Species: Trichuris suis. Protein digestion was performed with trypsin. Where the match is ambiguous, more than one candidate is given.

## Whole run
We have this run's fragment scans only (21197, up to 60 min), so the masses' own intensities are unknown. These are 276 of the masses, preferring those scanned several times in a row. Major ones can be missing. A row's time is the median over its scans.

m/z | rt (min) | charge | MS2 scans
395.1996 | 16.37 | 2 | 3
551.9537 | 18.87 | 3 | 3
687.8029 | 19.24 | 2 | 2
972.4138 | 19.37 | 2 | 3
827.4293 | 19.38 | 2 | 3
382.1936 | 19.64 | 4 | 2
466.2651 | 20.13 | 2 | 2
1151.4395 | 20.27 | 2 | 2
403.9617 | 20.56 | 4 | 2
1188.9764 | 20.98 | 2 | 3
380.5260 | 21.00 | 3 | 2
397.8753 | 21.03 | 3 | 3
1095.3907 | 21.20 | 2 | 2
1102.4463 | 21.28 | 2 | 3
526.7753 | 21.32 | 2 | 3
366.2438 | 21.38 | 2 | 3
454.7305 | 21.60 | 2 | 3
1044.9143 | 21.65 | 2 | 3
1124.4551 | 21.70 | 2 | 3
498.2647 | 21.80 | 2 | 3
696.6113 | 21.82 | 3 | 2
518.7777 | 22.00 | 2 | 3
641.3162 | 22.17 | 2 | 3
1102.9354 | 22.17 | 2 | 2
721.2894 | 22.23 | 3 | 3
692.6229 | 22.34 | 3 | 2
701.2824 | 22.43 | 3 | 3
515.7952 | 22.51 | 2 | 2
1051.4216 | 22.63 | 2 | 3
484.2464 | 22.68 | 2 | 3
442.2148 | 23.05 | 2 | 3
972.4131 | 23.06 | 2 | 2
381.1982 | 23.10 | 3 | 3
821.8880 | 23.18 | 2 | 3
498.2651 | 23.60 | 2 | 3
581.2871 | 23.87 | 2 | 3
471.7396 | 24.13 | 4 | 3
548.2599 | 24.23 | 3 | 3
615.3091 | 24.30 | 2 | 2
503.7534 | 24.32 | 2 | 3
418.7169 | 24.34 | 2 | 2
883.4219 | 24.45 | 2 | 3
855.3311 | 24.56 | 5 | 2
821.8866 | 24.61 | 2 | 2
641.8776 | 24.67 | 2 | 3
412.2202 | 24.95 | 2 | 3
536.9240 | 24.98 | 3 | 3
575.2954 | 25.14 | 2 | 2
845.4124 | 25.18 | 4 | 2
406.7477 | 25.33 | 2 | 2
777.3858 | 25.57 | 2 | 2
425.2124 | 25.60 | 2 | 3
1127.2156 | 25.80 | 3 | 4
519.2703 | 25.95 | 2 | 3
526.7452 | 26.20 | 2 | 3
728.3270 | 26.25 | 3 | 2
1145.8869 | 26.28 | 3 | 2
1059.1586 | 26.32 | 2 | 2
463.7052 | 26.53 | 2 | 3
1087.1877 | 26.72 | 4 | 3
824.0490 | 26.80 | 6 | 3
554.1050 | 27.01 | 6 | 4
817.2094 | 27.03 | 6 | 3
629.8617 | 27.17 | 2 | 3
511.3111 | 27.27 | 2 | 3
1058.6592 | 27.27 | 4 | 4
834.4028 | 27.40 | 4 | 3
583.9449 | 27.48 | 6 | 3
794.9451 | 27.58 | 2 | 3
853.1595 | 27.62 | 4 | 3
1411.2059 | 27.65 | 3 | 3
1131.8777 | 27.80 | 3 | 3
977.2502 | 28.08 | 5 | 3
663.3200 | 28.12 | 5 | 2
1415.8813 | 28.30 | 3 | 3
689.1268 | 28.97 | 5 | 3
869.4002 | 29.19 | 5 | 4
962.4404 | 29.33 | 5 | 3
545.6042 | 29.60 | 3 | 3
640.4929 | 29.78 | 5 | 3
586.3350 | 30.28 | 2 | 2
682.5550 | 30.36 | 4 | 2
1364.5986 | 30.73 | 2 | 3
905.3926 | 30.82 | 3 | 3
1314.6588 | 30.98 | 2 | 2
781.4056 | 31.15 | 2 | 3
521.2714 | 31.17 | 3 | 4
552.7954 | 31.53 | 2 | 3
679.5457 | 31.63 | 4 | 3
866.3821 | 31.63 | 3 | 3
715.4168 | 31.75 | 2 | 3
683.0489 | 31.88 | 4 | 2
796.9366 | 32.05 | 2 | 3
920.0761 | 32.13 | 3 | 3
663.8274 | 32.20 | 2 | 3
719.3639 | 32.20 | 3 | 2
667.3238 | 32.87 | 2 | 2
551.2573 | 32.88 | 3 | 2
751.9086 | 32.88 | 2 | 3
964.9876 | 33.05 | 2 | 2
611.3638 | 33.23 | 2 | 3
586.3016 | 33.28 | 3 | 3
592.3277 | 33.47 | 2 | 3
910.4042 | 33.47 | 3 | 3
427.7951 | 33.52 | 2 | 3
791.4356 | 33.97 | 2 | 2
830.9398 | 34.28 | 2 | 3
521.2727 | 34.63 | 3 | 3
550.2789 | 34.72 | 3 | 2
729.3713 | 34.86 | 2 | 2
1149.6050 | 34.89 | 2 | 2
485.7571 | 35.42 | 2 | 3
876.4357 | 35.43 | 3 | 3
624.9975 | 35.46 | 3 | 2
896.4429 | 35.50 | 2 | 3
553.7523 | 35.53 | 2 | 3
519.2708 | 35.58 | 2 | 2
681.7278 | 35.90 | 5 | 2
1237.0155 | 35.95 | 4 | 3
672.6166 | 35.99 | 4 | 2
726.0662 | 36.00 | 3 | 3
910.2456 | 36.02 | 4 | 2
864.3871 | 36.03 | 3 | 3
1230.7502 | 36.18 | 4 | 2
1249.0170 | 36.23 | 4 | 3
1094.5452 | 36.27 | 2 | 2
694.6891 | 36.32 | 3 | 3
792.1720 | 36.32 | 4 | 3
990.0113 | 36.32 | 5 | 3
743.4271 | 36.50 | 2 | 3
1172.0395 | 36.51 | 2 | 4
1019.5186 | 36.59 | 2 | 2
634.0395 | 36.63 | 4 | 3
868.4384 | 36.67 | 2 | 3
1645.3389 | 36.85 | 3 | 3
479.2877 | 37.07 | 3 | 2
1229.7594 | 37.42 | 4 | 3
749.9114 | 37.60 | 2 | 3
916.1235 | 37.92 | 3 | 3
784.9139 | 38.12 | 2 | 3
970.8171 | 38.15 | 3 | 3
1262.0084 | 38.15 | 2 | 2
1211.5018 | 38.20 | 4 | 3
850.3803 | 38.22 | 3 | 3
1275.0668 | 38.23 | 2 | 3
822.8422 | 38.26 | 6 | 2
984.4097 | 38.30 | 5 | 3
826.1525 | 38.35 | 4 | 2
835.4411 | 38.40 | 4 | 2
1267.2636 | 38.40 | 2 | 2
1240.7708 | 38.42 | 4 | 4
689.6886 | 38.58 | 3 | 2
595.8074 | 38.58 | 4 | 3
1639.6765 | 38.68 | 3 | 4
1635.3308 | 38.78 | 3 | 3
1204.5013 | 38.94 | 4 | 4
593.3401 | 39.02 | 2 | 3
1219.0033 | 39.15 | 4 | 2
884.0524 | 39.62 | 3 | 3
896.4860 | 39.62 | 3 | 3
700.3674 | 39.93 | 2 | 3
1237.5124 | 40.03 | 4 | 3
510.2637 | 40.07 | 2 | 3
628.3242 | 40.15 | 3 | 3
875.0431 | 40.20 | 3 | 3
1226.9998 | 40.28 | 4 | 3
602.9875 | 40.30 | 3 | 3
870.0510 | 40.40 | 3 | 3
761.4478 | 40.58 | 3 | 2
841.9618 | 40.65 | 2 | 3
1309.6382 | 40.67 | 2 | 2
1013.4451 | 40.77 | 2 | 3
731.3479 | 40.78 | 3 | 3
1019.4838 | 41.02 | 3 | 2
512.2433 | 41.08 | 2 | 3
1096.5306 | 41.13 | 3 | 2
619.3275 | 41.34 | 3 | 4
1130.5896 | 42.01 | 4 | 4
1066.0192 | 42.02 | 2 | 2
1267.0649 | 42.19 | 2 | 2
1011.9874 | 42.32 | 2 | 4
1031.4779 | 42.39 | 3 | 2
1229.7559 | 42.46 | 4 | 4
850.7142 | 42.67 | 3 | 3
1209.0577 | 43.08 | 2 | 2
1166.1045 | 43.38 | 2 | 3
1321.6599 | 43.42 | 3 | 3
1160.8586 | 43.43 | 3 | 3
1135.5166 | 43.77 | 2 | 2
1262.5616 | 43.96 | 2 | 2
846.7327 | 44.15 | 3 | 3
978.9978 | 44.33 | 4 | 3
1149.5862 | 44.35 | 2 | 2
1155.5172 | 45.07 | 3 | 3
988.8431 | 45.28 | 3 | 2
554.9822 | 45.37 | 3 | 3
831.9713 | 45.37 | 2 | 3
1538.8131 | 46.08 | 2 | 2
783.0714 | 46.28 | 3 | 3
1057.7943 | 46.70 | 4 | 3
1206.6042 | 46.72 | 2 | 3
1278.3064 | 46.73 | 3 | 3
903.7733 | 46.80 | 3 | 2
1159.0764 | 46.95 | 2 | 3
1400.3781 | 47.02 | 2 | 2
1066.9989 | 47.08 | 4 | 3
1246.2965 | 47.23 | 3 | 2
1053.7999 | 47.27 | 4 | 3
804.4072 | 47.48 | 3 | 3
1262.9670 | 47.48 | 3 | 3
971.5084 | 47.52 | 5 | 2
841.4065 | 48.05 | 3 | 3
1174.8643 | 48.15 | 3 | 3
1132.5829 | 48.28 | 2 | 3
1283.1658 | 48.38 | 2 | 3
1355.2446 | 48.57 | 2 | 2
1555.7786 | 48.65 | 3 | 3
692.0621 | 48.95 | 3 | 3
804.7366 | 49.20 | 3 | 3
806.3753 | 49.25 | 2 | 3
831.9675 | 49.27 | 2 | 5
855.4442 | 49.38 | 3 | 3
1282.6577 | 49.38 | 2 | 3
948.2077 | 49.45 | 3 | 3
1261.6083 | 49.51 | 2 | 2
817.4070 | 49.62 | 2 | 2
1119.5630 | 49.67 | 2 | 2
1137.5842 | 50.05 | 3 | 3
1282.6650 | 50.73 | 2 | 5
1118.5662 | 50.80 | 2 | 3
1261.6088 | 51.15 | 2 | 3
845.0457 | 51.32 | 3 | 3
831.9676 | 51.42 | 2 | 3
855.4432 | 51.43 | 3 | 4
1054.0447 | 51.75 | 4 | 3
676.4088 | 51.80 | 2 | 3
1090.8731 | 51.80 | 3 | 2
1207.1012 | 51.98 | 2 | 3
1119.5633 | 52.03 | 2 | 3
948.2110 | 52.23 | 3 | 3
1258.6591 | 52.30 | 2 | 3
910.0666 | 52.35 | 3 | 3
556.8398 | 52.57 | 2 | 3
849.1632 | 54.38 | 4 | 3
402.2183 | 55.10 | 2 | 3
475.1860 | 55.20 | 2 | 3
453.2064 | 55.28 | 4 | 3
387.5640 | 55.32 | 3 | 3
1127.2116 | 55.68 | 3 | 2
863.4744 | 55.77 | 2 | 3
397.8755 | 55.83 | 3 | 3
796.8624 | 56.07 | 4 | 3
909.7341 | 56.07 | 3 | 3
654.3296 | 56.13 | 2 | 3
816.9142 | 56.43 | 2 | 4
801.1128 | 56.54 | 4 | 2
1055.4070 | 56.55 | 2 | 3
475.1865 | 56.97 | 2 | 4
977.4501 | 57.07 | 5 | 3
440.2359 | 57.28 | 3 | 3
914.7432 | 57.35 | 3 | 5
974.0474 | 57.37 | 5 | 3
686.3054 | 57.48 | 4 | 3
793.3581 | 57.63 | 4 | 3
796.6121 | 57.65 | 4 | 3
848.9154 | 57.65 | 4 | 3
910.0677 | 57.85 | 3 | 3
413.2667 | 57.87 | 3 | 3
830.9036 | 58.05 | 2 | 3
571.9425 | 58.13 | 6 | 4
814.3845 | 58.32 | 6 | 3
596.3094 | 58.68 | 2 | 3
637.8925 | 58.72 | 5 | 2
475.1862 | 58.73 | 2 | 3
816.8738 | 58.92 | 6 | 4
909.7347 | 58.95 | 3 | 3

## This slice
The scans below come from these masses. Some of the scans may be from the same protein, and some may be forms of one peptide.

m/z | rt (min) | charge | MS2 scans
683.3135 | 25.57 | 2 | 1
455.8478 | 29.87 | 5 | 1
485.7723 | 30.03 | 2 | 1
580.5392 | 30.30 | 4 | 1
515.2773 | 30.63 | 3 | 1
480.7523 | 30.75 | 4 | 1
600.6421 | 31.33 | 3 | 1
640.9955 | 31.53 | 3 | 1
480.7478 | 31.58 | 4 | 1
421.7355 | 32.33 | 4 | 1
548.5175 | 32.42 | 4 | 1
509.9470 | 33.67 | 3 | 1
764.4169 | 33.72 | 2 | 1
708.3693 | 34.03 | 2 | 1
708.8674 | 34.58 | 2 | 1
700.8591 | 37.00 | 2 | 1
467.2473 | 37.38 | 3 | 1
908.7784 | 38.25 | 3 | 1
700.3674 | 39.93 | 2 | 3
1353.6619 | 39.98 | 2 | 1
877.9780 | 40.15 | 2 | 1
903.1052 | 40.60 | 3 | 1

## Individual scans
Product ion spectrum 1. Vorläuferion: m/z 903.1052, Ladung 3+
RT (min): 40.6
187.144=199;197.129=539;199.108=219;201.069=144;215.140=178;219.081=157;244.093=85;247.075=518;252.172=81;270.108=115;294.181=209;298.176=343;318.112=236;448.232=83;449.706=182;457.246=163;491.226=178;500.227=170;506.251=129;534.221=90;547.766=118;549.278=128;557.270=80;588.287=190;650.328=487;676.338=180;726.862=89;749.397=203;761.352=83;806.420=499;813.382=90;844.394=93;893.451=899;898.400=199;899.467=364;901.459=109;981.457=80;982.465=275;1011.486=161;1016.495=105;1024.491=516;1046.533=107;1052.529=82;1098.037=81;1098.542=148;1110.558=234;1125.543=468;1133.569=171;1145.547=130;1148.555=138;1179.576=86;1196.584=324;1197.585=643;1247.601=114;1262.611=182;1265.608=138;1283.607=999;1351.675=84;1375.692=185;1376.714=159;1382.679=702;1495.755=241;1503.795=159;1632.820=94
Possible identities:
  MDATANELEEVKIQ[+0.9840]SFPTIMYFK picked at isotope +1 (confidence 90%)
Protein: Protein disulfide-isomerase (M513_06612, A0A085N2H7)
Peak annotations:
294.181	y2
457.246	y3
588.287	y4
899.467	y7
1046.533	y8
1133.569	y9
1262.611	y10
1375.692	y11
1503.795	y12
247.075	b2
318.112	b3
1125.543	b20^2
219.081	a2

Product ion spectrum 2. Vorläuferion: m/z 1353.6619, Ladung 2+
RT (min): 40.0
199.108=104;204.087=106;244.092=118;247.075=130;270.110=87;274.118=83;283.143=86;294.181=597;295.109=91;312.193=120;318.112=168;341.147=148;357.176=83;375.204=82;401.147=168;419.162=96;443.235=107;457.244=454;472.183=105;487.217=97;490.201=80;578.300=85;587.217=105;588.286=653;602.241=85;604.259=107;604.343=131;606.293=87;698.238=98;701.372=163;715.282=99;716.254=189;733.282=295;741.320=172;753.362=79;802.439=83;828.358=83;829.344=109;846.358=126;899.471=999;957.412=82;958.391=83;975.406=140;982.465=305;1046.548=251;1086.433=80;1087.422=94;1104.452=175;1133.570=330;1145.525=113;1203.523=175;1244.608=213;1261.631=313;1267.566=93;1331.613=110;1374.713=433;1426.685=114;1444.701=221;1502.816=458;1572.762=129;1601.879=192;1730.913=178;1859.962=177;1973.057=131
Possible identities:
  MDATANELEEVKIQSFPTIMYFK picked at isotope +1 (confidence 99%)
Protein: Protein disulfide-isomerase (M513_06612, A0A085N2H7)
Peak annotations:
294.181	y2
457.244	y3
588.286	y4
701.372	y5
899.471	y7
1046.548	y8
1133.570	y9
1261.631	y10
1374.713	y11
1502.816	y12
1601.879	y13
1730.913	y14
1859.962	y15
1973.057	y16
247.075	b2
318.112	b3
419.162	b4
490.201	b5
733.282	b7
846.358	b8
975.406	b9
1104.452	b10
1203.523	b11
1331.613	b12
1444.701	b13
1572.762	b14
1244.608	y10-NH3
401.147	b4-H2O
472.183	b5-H2O
587.217	b6-NH3
716.254	b7-NH3
828.358	b8-H2O
829.344	b8-NH3
958.391	b9-NH3
1086.433	b10-H2O
1087.422	b10-NH3
1426.685	b13-H2O
199.108	PT internal
244.092	NE internal
295.109	MY internal
312.193	PTI internal
357.176	NEL internal
443.235	PTIM internal
606.293	PTIMY internal
753.362	PTIMYF internal

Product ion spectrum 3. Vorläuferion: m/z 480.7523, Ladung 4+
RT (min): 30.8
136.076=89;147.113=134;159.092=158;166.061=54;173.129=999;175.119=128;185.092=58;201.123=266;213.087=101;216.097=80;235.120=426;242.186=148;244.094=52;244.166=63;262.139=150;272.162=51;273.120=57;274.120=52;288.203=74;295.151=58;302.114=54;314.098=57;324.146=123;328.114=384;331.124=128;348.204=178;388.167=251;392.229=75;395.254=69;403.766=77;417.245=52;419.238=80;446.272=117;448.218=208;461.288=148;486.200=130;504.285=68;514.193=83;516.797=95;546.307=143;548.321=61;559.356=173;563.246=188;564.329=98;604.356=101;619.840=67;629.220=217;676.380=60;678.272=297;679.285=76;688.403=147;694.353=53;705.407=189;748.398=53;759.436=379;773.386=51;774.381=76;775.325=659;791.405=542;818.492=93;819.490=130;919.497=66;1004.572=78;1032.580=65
Possible identities:
  LKPHLLSQDLPDDWDK (confidence 99%)
Protein: Protein disulfide-isomerase (M513_06612, A0A085N2H7)
Peak annotations:
147.113	y1
262.139	y2
448.218	y3
563.246	y4
678.272	y5
775.325	y6
388.167	y6^2
242.186	b2
395.254	b7^2
1032.580	b9
516.797	b9^2
216.097	y3-NH3^2
273.120	y4-H2O^2
331.124	y5-NH3^2
564.329	b10-H2O^2
328.114	PDD internal
348.204	PHL internal
461.288	PHLL internal
514.193	PDDW internal
548.321	PHLLS internal
629.220	PDDWD internal
676.380	PHLLSQ internal
159.092	W immonium

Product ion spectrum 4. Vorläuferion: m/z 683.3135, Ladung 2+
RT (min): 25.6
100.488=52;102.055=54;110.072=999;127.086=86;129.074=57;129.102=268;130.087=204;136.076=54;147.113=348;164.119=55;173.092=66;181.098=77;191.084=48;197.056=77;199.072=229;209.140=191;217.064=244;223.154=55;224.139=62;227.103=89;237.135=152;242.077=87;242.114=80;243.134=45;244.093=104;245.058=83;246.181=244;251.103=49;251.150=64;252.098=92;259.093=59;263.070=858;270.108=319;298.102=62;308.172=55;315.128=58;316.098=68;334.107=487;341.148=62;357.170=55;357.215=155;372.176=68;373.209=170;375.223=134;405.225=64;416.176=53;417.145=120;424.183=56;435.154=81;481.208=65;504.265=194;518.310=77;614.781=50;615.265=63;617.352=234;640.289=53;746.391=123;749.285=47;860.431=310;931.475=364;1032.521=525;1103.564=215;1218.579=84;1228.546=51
Possible identities:
  M[+15.9949]DATANELEEVK (confidence 99%)
Protein: Protein disulfide-isomerase (M513_06612, A0A085N2H7)
Peak annotations:
147.113	y1
246.181	y2
375.223	y3
504.265	y4
617.352	y5
746.391	y6
860.431	y7
931.475	y8
1032.521	y9
1103.564	y10
1218.579	y11
263.070	b2
334.107	b3
435.154	b4
749.285	b7
129.102	y1-H2O
130.087	y1-NH3
357.215	y3-H2O
199.072	b2-CH4SO
245.058	b2-H2O
270.108	b3-CH4SO
316.098	b3-H2O
417.145	b4-H2O
173.092	AT internal
243.134	EL internal
244.093	NE internal
259.093	EE internal
315.128	ANE internal
372.176	ELE internal
416.176	TANE internal
102.055	E immonium

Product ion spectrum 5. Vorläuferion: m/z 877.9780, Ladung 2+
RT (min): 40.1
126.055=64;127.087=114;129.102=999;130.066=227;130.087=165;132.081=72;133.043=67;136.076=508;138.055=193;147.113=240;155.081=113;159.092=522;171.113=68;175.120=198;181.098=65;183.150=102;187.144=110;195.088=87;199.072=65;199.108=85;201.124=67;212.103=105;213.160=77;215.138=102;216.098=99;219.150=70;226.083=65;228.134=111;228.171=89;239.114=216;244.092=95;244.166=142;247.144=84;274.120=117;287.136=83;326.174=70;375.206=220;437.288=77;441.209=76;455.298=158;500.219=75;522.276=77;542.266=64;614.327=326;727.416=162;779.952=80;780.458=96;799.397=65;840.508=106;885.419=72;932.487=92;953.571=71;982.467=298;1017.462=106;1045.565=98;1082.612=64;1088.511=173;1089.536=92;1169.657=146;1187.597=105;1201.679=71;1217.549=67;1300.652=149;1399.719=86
Possible identities:
  GAVKVLVASMFNDYLK (confidence 99%)
Protein: Protein disulfide-isomerase (M513_06612, A0A085N2H7)
Peak annotations:
147.113	y1
799.397	y6
1017.462	y8
1088.511	y9
1300.652	y11
1399.719	y12
228.134	b3
455.298	b5
129.102	y1-H2O
130.087	y1-NH3
437.288	b5-H2O
136.076	Y immonium

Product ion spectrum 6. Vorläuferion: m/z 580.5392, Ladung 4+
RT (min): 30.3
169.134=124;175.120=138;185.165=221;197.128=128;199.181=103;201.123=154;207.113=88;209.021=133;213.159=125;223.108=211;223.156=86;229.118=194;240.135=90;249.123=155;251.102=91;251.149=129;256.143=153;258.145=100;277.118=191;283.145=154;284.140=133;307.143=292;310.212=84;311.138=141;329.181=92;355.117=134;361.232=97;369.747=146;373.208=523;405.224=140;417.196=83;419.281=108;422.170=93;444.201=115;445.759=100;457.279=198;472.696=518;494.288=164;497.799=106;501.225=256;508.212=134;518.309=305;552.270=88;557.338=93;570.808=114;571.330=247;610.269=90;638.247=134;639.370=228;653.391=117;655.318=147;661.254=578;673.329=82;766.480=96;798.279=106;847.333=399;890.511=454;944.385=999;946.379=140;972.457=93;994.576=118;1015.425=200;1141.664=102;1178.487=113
Possible identities:
  KAEKPVLVEFYAPWC[+57.0215]GHC[+57.0215]K (confidence 99%)
Protein: Protein disulfide-isomerase (M513_06612, A0A085N2H7)
Peak annotations:
307.143	y2
444.201	y3
501.225	y4
661.254	y5
847.333	y6
944.385	y7
472.696	y7^2
1015.425	y8
508.212	y8^2
1178.487	y9
329.181	b3
457.279	b4
653.391	b6
766.480	b7
497.799	b9^2
1141.664	b10
571.330	b10^2
169.134	PV-CO internal
185.165	VL-CO internal
197.128	PV internal
201.123	VE-CO internal
213.159	VL internal
229.118	VE internal
240.135	EK-H2O internal
249.123	EF-CO internal
256.143	PW-CO internal
258.145	EK internal
277.118	EF internal
283.145	FY-CO internal
284.140	PW internal
310.212	PVL internal
311.138	FY internal
355.117	C[+57.0215]GH internal
638.247	PWC[+57.0215]GH internal
798.279	PWC[+57.0215]GHC[+57.0215] internal

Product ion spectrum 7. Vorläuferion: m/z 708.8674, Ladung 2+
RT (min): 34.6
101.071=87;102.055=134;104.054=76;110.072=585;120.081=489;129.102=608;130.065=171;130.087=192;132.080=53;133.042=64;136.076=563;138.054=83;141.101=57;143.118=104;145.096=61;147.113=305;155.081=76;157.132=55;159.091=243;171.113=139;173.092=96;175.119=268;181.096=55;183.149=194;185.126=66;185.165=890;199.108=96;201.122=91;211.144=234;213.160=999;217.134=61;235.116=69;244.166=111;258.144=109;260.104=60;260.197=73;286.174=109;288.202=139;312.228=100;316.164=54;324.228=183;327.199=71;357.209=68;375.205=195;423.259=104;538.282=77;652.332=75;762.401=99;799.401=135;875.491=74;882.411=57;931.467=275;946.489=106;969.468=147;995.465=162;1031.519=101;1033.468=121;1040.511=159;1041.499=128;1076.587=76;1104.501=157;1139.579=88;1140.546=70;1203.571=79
Possible identities:
  VLVASM[+15.9949]FNDYLK picked at isotope +1 (confidence 99%)
Protein: Protein disulfide-isomerase (M513_06612, A0A085N2H7)
Peak annotations:
147.113	y1
260.197	y2
423.259	y3
538.282	y4
652.332	y5
799.401	y6
1033.468	y8
1104.501	y9
1203.571	y10
213.160	b2
312.228	b3
129.102	y1-H2O
130.087	y1-NH3
969.468	y8-CH4SO
1040.511	y9-CH4SO
1139.579	y10-CH4SO
185.165	a2
143.118	VA-CO internal
171.113	VA internal
258.144	VAS internal
104.054	M immonium
120.081	F immonium
136.076	Y immonium

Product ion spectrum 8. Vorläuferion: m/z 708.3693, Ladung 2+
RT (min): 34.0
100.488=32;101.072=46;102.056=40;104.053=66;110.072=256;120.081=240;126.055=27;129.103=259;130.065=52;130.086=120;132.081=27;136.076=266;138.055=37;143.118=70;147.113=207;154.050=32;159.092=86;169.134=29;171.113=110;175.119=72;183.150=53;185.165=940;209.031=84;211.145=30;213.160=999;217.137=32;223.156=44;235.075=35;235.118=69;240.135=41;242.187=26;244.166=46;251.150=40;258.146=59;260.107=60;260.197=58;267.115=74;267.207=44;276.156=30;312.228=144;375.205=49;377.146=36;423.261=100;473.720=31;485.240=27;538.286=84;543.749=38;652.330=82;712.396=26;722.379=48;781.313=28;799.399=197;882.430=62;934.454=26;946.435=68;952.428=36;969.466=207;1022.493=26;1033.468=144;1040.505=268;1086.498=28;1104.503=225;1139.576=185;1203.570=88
Possible identities:
  VLVASM[+15.9949]FNDYLK (confidence 99%)
Protein: Protein disulfide-isomerase (M513_06612, A0A085N2H7)
Peak annotations:
147.113	y1
260.197	y2
423.261	y3
538.286	y4
652.330	y5
799.399	y6
946.435	y7
473.720	y7^2
1033.468	y8
1104.503	y9
1203.570	y10
213.160	b2
312.228	b3
129.103	y1-H2O
130.086	y1-NH3
242.187	y2-H2O
882.430	y7-CH4SO
969.466	y8-CH4SO
1040.505	y9-CH4SO
1086.498	y9-H2O
543.749	y9-H2O^2
1139.576	y10-CH4SO
185.165	a2
143.118	VA-CO internal
171.113	VA internal
235.075	SM[+15.9949] internal
240.135	VAS-H2O internal
258.146	VAS internal
377.146	FND internal
104.053	M immonium
120.081	F immonium
136.076	Y immonium

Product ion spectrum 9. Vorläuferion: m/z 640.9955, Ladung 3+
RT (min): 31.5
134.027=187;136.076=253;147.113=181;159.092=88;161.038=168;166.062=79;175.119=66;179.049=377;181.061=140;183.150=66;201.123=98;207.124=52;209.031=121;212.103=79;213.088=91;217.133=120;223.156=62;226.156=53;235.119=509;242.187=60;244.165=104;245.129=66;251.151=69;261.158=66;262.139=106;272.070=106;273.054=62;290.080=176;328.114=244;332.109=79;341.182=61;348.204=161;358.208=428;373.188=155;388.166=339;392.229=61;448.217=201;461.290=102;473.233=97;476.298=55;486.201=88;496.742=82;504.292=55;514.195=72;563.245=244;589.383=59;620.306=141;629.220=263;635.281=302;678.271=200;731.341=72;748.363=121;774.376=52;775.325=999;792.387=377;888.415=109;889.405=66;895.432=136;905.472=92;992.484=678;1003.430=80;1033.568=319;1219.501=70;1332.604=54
Against scan 3, the neutral mass is about 0.98 Da heavier. Recurring here: that scan's b2, y1, y2, y3, y4, y5, y6 and y6^2. Moved by the same mass: scan 3's b9 to 1033.568.
Possible identities:
  LKPHLLSQ[+0.9840]DLPDDWDK (confidence 95%)
Protein: Protein disulfide-isomerase (M513_06612, A0A085N2H7)
Peak annotations:
147.113	y1
262.139	y2
448.217	y3
563.245	y4
678.271	y5
775.325	y6
388.166	y6^2
888.415	y7
1003.430	y8
1219.501	y10
1332.604	y11
242.187	b2
476.298	b4
589.383	b5
1033.568	b9
895.432	y15-H2O^2
328.114	PDD internal
332.109	SQ[+0.9840]D internal
348.204	PHL internal
461.290	PHLL internal
514.195	PDDW internal
629.220	PDDWD internal
159.092	W immonium

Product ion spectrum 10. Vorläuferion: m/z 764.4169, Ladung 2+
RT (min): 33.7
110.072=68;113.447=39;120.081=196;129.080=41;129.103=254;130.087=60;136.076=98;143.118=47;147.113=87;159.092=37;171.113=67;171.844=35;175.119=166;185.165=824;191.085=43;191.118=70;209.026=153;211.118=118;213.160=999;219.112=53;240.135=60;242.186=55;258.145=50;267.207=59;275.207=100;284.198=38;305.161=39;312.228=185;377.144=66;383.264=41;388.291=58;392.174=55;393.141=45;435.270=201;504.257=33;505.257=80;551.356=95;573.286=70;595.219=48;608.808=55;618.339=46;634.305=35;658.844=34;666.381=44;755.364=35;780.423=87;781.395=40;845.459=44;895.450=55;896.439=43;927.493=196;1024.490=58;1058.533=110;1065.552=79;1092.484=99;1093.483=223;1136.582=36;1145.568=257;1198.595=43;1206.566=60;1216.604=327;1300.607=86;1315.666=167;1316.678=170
Relative to scan 8, the neutral mass is about 112.10 Da heavier. Recurring here: that scan's b2, b3 and y1. Shifted by that mass: scan 8's y7 to 1058.533 (y8 here), y8 to 1145.568 (y9 here), y9 to 1216.604 (y10 here), y10 to 1315.666 (y11 here).
Possible identities:
  VLVASMFNDYLKK (confidence 99%)
Protein: Protein disulfide-isomerase (M513_06612, A0A085N2H7)
Peak annotations:
147.113	y1
275.207	y2
388.291	y3
551.356	y4
666.381	y5
780.423	y6
927.493	y7
1058.533	y8
1145.568	y9
573.286	y9^2
1216.604	y10
608.808	y10^2
1315.666	y11
213.160	b2
312.228	b3
383.264	b4
129.103	y1-H2O
130.087	y1-NH3
1198.595	y10-H2O
185.165	a2
143.118	VA-CO internal
171.113	VA internal
240.135	VAS-H2O internal
242.186	LK internal
258.145	VAS internal
284.198	LVA internal
377.144	FND internal
393.141	NDY internal
120.081	F immonium
136.076	Y immonium
1316.678	y11 iso1

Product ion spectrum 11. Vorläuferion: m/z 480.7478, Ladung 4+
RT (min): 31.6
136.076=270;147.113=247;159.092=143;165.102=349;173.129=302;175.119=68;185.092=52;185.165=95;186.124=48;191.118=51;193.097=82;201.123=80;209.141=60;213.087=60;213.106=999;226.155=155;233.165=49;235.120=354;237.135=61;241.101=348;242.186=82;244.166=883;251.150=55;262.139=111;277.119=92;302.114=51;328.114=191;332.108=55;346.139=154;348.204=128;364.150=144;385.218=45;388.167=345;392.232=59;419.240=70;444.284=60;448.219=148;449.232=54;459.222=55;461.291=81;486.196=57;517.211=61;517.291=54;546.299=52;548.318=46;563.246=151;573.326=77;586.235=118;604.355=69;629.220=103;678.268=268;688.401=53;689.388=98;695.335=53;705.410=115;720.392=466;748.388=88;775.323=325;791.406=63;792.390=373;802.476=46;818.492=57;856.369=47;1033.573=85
The same precursor as scan 3. Recurring here: scan 3's b2, y1, y2, y3, y4, y5, y6 and y6^2.
Possible identities:
  LKPHLLSQDLPDDWDK (confidence 90%)
Protein: Protein disulfide-isomerase (M513_06612, A0A085N2H7)
Peak annotations:
147.113	y1
262.139	y2
448.219	y3
563.246	y4
678.268	y5
775.323	y6
388.167	y6^2
242.186	b2
159.092	W immonium

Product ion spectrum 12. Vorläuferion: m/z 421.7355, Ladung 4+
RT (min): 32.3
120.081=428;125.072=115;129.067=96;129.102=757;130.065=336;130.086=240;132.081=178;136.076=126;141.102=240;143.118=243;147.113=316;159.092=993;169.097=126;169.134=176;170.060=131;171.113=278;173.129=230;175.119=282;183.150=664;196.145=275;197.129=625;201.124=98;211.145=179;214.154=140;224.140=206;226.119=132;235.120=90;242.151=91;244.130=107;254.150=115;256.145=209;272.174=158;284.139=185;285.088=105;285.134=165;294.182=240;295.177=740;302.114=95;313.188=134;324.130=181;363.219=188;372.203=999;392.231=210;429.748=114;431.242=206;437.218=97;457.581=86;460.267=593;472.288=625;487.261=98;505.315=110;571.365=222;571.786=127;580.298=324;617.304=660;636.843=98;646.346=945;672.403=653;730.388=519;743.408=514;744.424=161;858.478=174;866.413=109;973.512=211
Possible identities:
  QLAPIWDKLGEHFK picked at isotope +2 (confidence 99%)
Protein: Protein disulfide-isomerase (M513_06612, A0A085N2H7)
Peak annotations:
147.113	y1
294.182	y2
431.242	y3
617.304	y5
730.388	y6
858.478	y7
429.748	y7^2
973.512	y8
487.261	y8^2
580.298	y9^2
636.843	y10^2
242.151	b2
313.188	b3
129.102	y1-H2O
130.086	y1-NH3
571.786	y9-NH3^2
224.140	b2-H2O
295.177	b3-H2O
392.231	b4-H2O
505.315	b5-H2O
214.154	a2
324.130	GEH internal
437.218	LGEH internal
120.081	F immonium
159.092	W immonium

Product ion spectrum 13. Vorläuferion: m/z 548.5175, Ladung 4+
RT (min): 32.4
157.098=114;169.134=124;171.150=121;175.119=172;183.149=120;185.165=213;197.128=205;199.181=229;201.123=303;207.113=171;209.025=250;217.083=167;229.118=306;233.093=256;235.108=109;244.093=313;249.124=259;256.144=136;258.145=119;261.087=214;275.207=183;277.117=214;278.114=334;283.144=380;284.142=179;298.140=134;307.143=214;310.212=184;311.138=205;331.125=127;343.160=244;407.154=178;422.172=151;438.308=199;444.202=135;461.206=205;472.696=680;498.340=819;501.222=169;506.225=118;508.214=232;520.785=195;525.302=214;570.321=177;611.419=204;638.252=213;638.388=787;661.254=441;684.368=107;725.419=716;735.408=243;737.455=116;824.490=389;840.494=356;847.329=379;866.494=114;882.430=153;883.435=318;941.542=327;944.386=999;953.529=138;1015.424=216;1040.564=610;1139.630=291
Compared with scan 6, this peptide measures about 128.09 Da lighter. The peaks in common include that scan's y3, y4, y5, y6, y7, y7^2, y8 and y8^2. Shifted by that mass: scan 6's b6 to 525.302 (b5 here), b7 to 638.388 (b6 here).
Possible identities:
  AEKPVLVEFYAPWC[+57.0215]GHC[+57.0215]K (confidence 99%)
Protein: Protein disulfide-isomerase (M513_06612, A0A085N2H7)
Peak annotations:
307.143	y2
444.202	y3
501.222	y4
661.254	y5
847.329	y6
944.386	y7
472.696	y7^2
1015.424	y8
508.214	y8^2
525.302	b5
638.388	b6
737.455	b7
866.494	b8
310.212	PVL internal
438.308	KPVL internal
638.252	PWC[+57.0215]GH internal

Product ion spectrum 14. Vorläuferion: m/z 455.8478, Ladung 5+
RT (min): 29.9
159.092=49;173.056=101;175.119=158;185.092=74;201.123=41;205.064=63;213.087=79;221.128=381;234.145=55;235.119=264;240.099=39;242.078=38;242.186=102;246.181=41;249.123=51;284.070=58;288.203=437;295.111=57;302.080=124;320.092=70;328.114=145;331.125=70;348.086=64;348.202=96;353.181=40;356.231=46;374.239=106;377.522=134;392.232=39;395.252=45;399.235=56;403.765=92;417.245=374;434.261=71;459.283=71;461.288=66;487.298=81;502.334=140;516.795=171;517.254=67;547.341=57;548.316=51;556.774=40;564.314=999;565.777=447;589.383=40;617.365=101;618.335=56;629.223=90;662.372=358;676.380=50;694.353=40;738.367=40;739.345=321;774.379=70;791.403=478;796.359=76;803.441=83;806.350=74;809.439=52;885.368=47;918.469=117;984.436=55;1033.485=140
Compared with scan 3, the neutral mass is about 355.22 Da heavier. Shared peaks include that scan's b2, b7^2 and b9^2. Moved by the same mass: that scan's y1 to 502.334 (y5 here), y2 to 617.365 (y6 here), y3 to 803.441 (y7 here), y4 to 918.469 (y8 here), y5 to 1033.485 (y9 here).
Possible identities:
  LKPHLLSQDLPDDWDKGAVK (confidence 99%)
Protein: Protein disulfide-isomerase (M513_06612, A0A085N2H7)
Peak annotations:
246.181	y2
374.239	y4
502.334	y5
617.365	y6
803.441	y7
918.469	y8
1033.485	y9
517.254	y9^2
565.777	y10^2
377.522	y10^3
242.186	b2
589.383	b5
395.252	b7^2
459.283	b8^2
516.795	b9^2
356.231	y4-H2O
556.774	y10-H2O^2
328.114	PDD internal
331.125	SQD internal
348.202	PHL internal
461.288	PHLL internal
548.316	PHLLS internal
629.223	PDDWD internal
676.380	PHLLSQ internal
159.092	W immonium

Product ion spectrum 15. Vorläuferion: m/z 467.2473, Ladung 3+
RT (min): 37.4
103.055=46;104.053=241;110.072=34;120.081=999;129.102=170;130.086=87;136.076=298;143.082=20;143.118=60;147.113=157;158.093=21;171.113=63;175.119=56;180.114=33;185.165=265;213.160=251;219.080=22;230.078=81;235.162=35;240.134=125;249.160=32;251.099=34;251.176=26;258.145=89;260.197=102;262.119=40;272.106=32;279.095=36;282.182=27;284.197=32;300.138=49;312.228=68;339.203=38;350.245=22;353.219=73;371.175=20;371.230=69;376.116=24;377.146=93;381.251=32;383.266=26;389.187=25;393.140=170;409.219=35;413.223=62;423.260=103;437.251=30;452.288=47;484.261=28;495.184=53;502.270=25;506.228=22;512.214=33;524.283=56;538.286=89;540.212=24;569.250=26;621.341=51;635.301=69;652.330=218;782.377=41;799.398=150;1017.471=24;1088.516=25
Relative to scan 8, the neutral mass is about 16.00 Da lighter. The peaks in common include that scan's b2, b3, y1, y2, y3, y4, y5 and y6. Shifted by that mass: that scan's y8 to 1017.471, y9 to 1088.516.
Possible identities:
  VLVASMFNDYLK (confidence 99%)
Protein: Protein disulfide-isomerase (M513_06612, A0A085N2H7)
Peak annotations:
147.113	y1
260.197	y2
423.260	y3
538.286	y4
652.330	y5
799.398	y6
1017.471	y8
1088.516	y9
213.160	b2
312.228	b3
383.266	b4
129.102	y1-H2O
130.086	y1-NH3
635.301	y5-NH3
782.377	y6-NH3
452.288	b5-H2O
185.165	a2
143.118	VA-CO internal
171.113	VA internal
219.080	SM internal
230.078	ND internal
240.134	VAS-H2O internal
258.145	VAS internal
262.119	FN internal
279.095	DY internal
284.197	LVA internal
371.230	LVAS internal
377.146	FND internal
389.187	VASM internal
393.140	NDY internal
506.228	NDYL internal
540.212	FNDY internal
104.053	M immonium
120.081	F immonium
136.076	Y immonium

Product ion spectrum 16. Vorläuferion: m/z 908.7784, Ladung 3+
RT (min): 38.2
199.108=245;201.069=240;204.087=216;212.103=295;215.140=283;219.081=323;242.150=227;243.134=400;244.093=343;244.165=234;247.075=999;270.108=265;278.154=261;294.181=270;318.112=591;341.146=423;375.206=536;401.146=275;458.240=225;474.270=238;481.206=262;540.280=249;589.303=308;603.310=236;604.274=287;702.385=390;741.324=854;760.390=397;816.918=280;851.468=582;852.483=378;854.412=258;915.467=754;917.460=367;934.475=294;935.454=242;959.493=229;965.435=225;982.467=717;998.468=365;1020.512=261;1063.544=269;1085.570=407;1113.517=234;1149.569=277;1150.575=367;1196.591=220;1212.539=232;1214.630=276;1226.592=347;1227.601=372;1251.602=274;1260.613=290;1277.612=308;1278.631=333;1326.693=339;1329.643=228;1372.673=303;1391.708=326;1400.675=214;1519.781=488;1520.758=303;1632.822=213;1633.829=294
Possible identities:
  MDATANELEEVKIQSFPTIM[+15.9949]YFK picked at isotope +3 (confidence 45%)
  MDATANELEEVKIQ[+0.9840]SFPTIM[+15.9949]YFK picked at isotope +2 (confidence 40%)
  none of these (confidence 15%)
Protein: Protein disulfide-isomerase (M513_06612, A0A085N2H7)
Peak annotations (first sequence):
294.181	y2
604.274	y4
915.467	y7
458.240	y7^2
1149.569	y9
1277.612	y10
247.075	b2
318.112	b3
540.280	y4-CH4SO
851.468	y7-CH4SO
1085.570	y9-CH4SO
1260.613	y10-NH3
401.146	b4-H2O
219.081	a2
1150.575	y9 iso1

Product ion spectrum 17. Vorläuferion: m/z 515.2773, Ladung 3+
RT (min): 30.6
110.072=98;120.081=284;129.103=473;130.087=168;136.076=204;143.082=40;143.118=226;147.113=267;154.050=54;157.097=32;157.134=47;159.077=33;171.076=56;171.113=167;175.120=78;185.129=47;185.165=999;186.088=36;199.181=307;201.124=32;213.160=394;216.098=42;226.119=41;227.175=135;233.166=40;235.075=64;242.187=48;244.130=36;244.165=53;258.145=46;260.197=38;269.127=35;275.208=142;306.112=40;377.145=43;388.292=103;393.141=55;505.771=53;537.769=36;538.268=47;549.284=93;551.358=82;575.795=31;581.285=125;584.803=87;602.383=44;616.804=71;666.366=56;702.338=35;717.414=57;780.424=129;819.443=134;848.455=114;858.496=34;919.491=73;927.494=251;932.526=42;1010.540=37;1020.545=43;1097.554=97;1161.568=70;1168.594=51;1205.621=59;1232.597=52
Against scan 10, this peptide measures about 15.99 Da heavier. Shared peaks include that scan's b2, y1, y2, y3, y4, y6 and y7. Shifted by that mass, divided by the ion's charge: scan 10's y9 to 1161.568, y9^2 to 581.285, y10 to 1232.597, y10^2 to 616.804.
Possible identities:
  VLVASM[+15.9949]FNDYLKK (confidence 99%)
Protein: Protein disulfide-isomerase (M513_06612, A0A085N2H7)
Peak annotations:
147.113	y1
275.208	y2
388.292	y3
551.358	y4
780.424	y6
927.494	y7
537.769	y8^2
1161.568	y9
581.285	y9^2
1232.597	y10
616.804	y10^2
213.160	b2
129.103	y1-H2O
130.087	y1-NH3
505.771	y8-CH4SO^2
549.284	y9-CH4SO^2
1168.594	y10-CH4SO
584.803	y10-CH4SO^2
1205.621	b11-CH4SO
185.165	a2
143.118	VA-CO internal
159.077	AS internal
171.113	VA internal
235.075	SM[+15.9949] internal
242.187	LK internal
258.145	VAS internal
306.112	ASM[+15.9949] internal
377.145	FND internal
393.141	NDY internal
120.081	F immonium
136.076	Y immonium
538.268	y8^2 iso1

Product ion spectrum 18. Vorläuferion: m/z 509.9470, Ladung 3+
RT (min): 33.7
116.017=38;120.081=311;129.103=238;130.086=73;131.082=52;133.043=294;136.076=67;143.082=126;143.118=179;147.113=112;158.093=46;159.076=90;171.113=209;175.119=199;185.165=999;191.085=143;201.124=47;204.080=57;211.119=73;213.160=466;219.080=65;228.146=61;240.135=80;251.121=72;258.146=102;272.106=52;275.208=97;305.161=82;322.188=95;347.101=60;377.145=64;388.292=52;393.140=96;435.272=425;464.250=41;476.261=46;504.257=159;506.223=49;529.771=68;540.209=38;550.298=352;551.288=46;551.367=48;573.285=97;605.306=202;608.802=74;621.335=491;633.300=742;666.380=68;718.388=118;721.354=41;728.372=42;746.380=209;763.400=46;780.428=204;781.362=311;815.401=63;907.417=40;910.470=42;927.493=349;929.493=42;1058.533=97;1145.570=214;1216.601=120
Same neutral mass as scan 10, in a different charge state and at about the same time. Recurring here: scan 10's y5, y6, y7, y8, y9, y9^2, y10 and y10^2.
Possible identities:
  VLVASMFNDYLKK (confidence 99%)
Protein: Protein disulfide-isomerase (M513_06612, A0A085N2H7)
Peak annotations:
147.113	y1
275.208	y2
388.292	y3
666.380	y5
780.428	y6
927.493	y7
464.250	y7^2
1058.533	y8
529.771	y8^2
1145.570	y9
573.285	y9^2
1216.601	y10
608.802	y10^2
213.160	b2
129.103	y1-H2O
130.086	y1-NH3
763.400	y6-NH3
910.470	y7-NH3
185.165	a2
240.135	VAS-H2O internal
258.146	VAS internal
377.145	FND internal
393.140	NDY internal
506.223	NDYL internal
540.209	FNDY internal
120.081	F immonium
136.076	Y immonium

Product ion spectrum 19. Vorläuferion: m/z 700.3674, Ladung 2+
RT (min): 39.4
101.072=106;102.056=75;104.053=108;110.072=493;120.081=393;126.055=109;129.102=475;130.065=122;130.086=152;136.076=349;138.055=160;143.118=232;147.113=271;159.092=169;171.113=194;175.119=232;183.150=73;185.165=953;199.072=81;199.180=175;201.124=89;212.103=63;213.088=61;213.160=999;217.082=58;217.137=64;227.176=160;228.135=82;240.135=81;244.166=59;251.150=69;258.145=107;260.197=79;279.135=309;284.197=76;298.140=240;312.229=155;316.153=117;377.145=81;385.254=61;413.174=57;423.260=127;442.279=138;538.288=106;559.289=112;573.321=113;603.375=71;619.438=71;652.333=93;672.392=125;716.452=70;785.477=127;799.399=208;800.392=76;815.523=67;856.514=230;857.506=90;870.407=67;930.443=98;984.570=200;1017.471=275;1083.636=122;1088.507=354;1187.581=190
The same neutral mass as scan 15, in a different charge state, but 2 min later. The peaks in common include scan 15's y1, y2, y3, y4, y5, y6, y8 and y9.
Possible identities:
  VLVASMFNDYLK (confidence 99%)
Protein: Protein disulfide-isomerase (M513_06612, A0A085N2H7)
Peak annotations:
147.113	y1
260.197	y2
423.260	y3
538.288	y4
652.333	y5
799.399	y6
930.443	y7
1017.471	y8
1088.507	y9
1187.581	y10
213.160	b2
312.229	b3
129.102	y1-H2O
130.086	y1-NH3
185.165	a2
143.118	VA-CO internal
171.113	VA internal
240.135	VAS-H2O internal
258.145	VAS internal
284.197	LVA internal
377.145	FND internal
104.053	M immonium
120.081	F immonium
136.076	Y immonium

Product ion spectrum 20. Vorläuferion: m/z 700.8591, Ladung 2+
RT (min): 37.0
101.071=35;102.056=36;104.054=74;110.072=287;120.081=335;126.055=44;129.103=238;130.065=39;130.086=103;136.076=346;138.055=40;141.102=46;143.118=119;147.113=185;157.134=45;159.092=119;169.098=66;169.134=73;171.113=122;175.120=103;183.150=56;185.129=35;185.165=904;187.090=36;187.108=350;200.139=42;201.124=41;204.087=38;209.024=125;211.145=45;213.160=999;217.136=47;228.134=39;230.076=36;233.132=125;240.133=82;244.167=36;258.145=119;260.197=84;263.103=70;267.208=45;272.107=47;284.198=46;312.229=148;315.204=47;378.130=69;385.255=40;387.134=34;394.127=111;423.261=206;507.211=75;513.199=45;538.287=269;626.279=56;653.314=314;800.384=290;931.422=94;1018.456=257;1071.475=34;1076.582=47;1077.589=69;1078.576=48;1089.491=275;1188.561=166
Against scan 19, this peptide measures about 0.98 Da heavier. The peaks in common include that scan's b2, b3, y1, y2, y3 and y4. Shifted by that mass: that scan's y5 to 653.314, y6 to 800.384, y7 to 931.422, y8 to 1018.456, y9 to 1089.491.
Possible identities:
  VLVASMFN[+0.9840]DYLK (confidence 99%)
Protein: Protein disulfide-isomerase (M513_06612, A0A085N2H7)
Peak annotations:
147.113	y1
260.197	y2
423.261	y3
538.287	y4
653.314	y5
800.384	y6
931.422	y7
1018.456	y8
1089.491	y9
1188.561	y10
213.160	b2
312.229	b3
129.103	y1-H2O
130.086	y1-NH3
1071.475	y9-H2O
185.165	a2
143.118	VA-CO internal
171.113	VA internal
240.133	VAS-H2O internal
258.145	VAS internal
263.103	FN[+0.9840] internal
284.198	LVA internal
378.130	FN[+0.9840]D internal
394.127	N[+0.9840]DY internal
507.211	N[+0.9840]DYL internal
104.054	M immonium
120.081	F immonium
136.076	Y immonium

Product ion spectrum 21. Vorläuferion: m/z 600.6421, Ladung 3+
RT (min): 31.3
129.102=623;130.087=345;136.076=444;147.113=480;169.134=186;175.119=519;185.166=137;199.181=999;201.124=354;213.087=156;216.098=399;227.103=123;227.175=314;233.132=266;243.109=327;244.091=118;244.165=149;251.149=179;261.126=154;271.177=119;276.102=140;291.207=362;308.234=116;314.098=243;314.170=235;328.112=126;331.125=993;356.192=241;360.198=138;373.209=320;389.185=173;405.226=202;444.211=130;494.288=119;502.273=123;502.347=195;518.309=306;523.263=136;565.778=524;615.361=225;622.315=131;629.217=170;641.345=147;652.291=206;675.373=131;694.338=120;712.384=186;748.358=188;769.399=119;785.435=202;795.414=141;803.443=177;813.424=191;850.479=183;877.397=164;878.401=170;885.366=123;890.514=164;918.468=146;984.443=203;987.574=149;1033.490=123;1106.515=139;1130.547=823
Relative to scan 14, this peptide measures about 475.30 Da lighter. Recurring here: scan 14's y7, y8, y9 and y10^2.
Possible identities:
  LLSQDLPDDWDKGAVK (confidence 90%)
Protein: Protein disulfide-isomerase (M513_06612, A0A085N2H7)
Peak annotations:
147.113	y1
803.443	y7
918.468	y8
1033.490	y9
1130.547	y10
565.778	y10^2
622.315	y11^2
227.175	b2
129.102	y1-H2O
130.087	y1-NH3
785.435	y7-H2O
199.181	a2
328.112	PDD internal
331.125	SQD internal
444.211	LSQD internal
629.217	PDDWD internal

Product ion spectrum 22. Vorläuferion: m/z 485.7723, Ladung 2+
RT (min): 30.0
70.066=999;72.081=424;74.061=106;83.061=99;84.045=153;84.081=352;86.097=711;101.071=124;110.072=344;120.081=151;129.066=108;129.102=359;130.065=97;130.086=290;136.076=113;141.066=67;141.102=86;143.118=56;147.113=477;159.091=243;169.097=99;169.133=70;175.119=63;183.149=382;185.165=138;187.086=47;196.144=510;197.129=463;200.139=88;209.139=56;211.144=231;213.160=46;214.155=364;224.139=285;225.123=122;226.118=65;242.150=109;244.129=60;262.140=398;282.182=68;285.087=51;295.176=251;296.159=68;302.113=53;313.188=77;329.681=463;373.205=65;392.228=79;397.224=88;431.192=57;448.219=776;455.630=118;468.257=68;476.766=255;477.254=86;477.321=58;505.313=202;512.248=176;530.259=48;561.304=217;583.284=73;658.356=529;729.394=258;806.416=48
Possible identities:
  QLAPIWDK (confidence 99%)
Protein: Protein disulfide-isomerase (M513_06612, A0A085N2H7)
Peak annotations:
147.113	y1
262.140	y2
448.219	y3
561.304	y4
658.356	y5
329.681	y5^2
729.394	y6
242.150	b2
313.188	b3
129.102	y1-H2O
130.086	y1-NH3
244.129	y2-H2O
431.192	y3-NH3
224.139	b2-H2O
225.123	b2-NH3
295.176	b3-H2O
296.159	b3-NH3
392.228	b4-H2O
505.313	b5-H2O
806.416	b7-H2O
101.071	a1
214.155	a2
476.766	p-H2O^2
477.254	p-NH3^2
141.102	AP-CO internal
169.097	AP internal
183.149	PI-CO internal
211.144	PI internal
282.182	LAP internal
302.113	WD internal
397.224	PIW internal
468.257	APIW internal
512.248	PIWD internal
70.066	P immonium
84.045	Q-NH3 immonium
84.081	K-NH3 immonium
86.097	L/I immonium
159.091	W immonium

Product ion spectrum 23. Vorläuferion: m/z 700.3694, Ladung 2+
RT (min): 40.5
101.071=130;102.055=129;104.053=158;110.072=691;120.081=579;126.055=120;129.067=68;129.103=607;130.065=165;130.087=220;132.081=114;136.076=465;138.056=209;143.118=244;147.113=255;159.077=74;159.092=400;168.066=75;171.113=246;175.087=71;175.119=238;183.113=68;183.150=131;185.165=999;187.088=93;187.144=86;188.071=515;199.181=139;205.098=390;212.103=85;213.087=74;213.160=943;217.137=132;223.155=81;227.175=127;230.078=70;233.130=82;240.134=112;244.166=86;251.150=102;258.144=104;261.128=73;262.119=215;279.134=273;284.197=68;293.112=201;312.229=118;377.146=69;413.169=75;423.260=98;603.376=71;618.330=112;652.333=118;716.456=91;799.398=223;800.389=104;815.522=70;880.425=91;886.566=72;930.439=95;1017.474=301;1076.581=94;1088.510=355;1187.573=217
Same precursor as scan 19. Recurring here: that scan's y1, y3, y5, y6, y7, y8, y9 and y10.
Possible identities:
  VLVASMFNDYLK (confidence 99%)
Protein: Protein disulfide-isomerase (M513_06612, A0A085N2H7)
Peak annotations:
147.113	y1
423.260	y3
652.333	y5
799.398	y6
930.439	y7
1017.474	y8
1088.510	y9
1187.573	y10
213.160	b2
312.229	b3
129.103	y1-H2O
130.087	y1-NH3
185.165	a2
240.134	VAS-H2O internal
258.144	VAS internal
284.197	LVA internal
377.146	FND internal
104.053	M immonium
120.081	F immonium
136.076	Y immonium

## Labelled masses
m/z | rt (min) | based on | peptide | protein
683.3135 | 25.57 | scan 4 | M[+15.9949]DATANELEEVK | Protein disulfide-isomerase (A0A085N2H7)
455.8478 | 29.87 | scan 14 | LKPHLLSQDLPDDWDKGAVK | Protein disulfide-isomerase (A0A085N2H7)
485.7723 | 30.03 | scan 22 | QLAPIWDK | Protein disulfide-isomerase (A0A085N2H7)
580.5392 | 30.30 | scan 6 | KAEKPVLVEFYAPWC[+57.0215]GHC[+57.0215]K | Protein disulfide-isomerase (A0A085N2H7)
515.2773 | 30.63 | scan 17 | VLVASM[+15.9949]FNDYLKK | Protein disulfide-isomerase (A0A085N2H7)
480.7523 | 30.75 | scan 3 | LKPHLLSQDLPDDWDK | Protein disulfide-isomerase (A0A085N2H7)
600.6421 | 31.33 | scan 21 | LLSQDLPDDWDKGAVK | Protein disulfide-isomerase (A0A085N2H7)
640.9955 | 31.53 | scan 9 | LKPHLLSQ[+0.9840]DLPDDWDK | Protein disulfide-isomerase (A0A085N2H7)
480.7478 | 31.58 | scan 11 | LKPHLLSQDLPDDWDK | Protein disulfide-isomerase (A0A085N2H7)
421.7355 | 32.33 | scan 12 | QLAPIWDKLGEHFK picked at isotope +2 | Protein disulfide-isomerase (A0A085N2H7)
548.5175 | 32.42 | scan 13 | AEKPVLVEFYAPWC[+57.0215]GHC[+57.0215]K | Protein disulfide-isomerase (A0A085N2H7)
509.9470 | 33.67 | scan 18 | VLVASMFNDYLKK | Protein disulfide-isomerase (A0A085N2H7)
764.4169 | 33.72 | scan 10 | VLVASMFNDYLKK | Protein disulfide-isomerase (A0A085N2H7)
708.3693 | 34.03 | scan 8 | VLVASM[+15.9949]FNDYLK | Protein disulfide-isomerase (A0A085N2H7)
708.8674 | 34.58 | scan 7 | VLVASM[+15.9949]FNDYLK picked at isotope +1 | Protein disulfide-isomerase (A0A085N2H7)
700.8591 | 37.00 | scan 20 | VLVASMFN[+0.9840]DYLK | Protein disulfide-isomerase (A0A085N2H7)
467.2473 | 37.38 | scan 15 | VLVASMFNDYLK | Protein disulfide-isomerase (A0A085N2H7)
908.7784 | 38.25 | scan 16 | MDATANELEEVKIQSFPTIM[+15.9949]YFK picked at isotope +3 (uncertain) | Protein disulfide-isomerase (A0A085N2H7)
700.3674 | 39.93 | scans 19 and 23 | VLVASMFNDYLK | Protein disulfide-isomerase (A0A085N2H7)
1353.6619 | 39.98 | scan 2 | MDATANELEEVKIQSFPTIMYFK picked at isotope +1 | Protein disulfide-isomerase (A0A085N2H7)
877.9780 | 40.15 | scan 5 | GAVKVLVASMFNDYLK | Protein disulfide-isomerase (A0A085N2H7)
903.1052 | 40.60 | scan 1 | MDATANELEEVKIQ[+0.9840]SFPTIMYFK picked at isotope +1 | Protein disulfide-isomerase (A0A085N2H7)

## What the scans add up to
- Scans 1, 2, 3, 4, 5, 6, 7, 8, 9, 10, 11, 12, 13, 14, 15, 16, 17, 18, 19, 20, 21, 22 and 23: 12 peptides of Protein disulfide-isomerase (M513_06612, A0A085N2H7). These scans cover residues 347-411 and 421-443 of its 490 residues.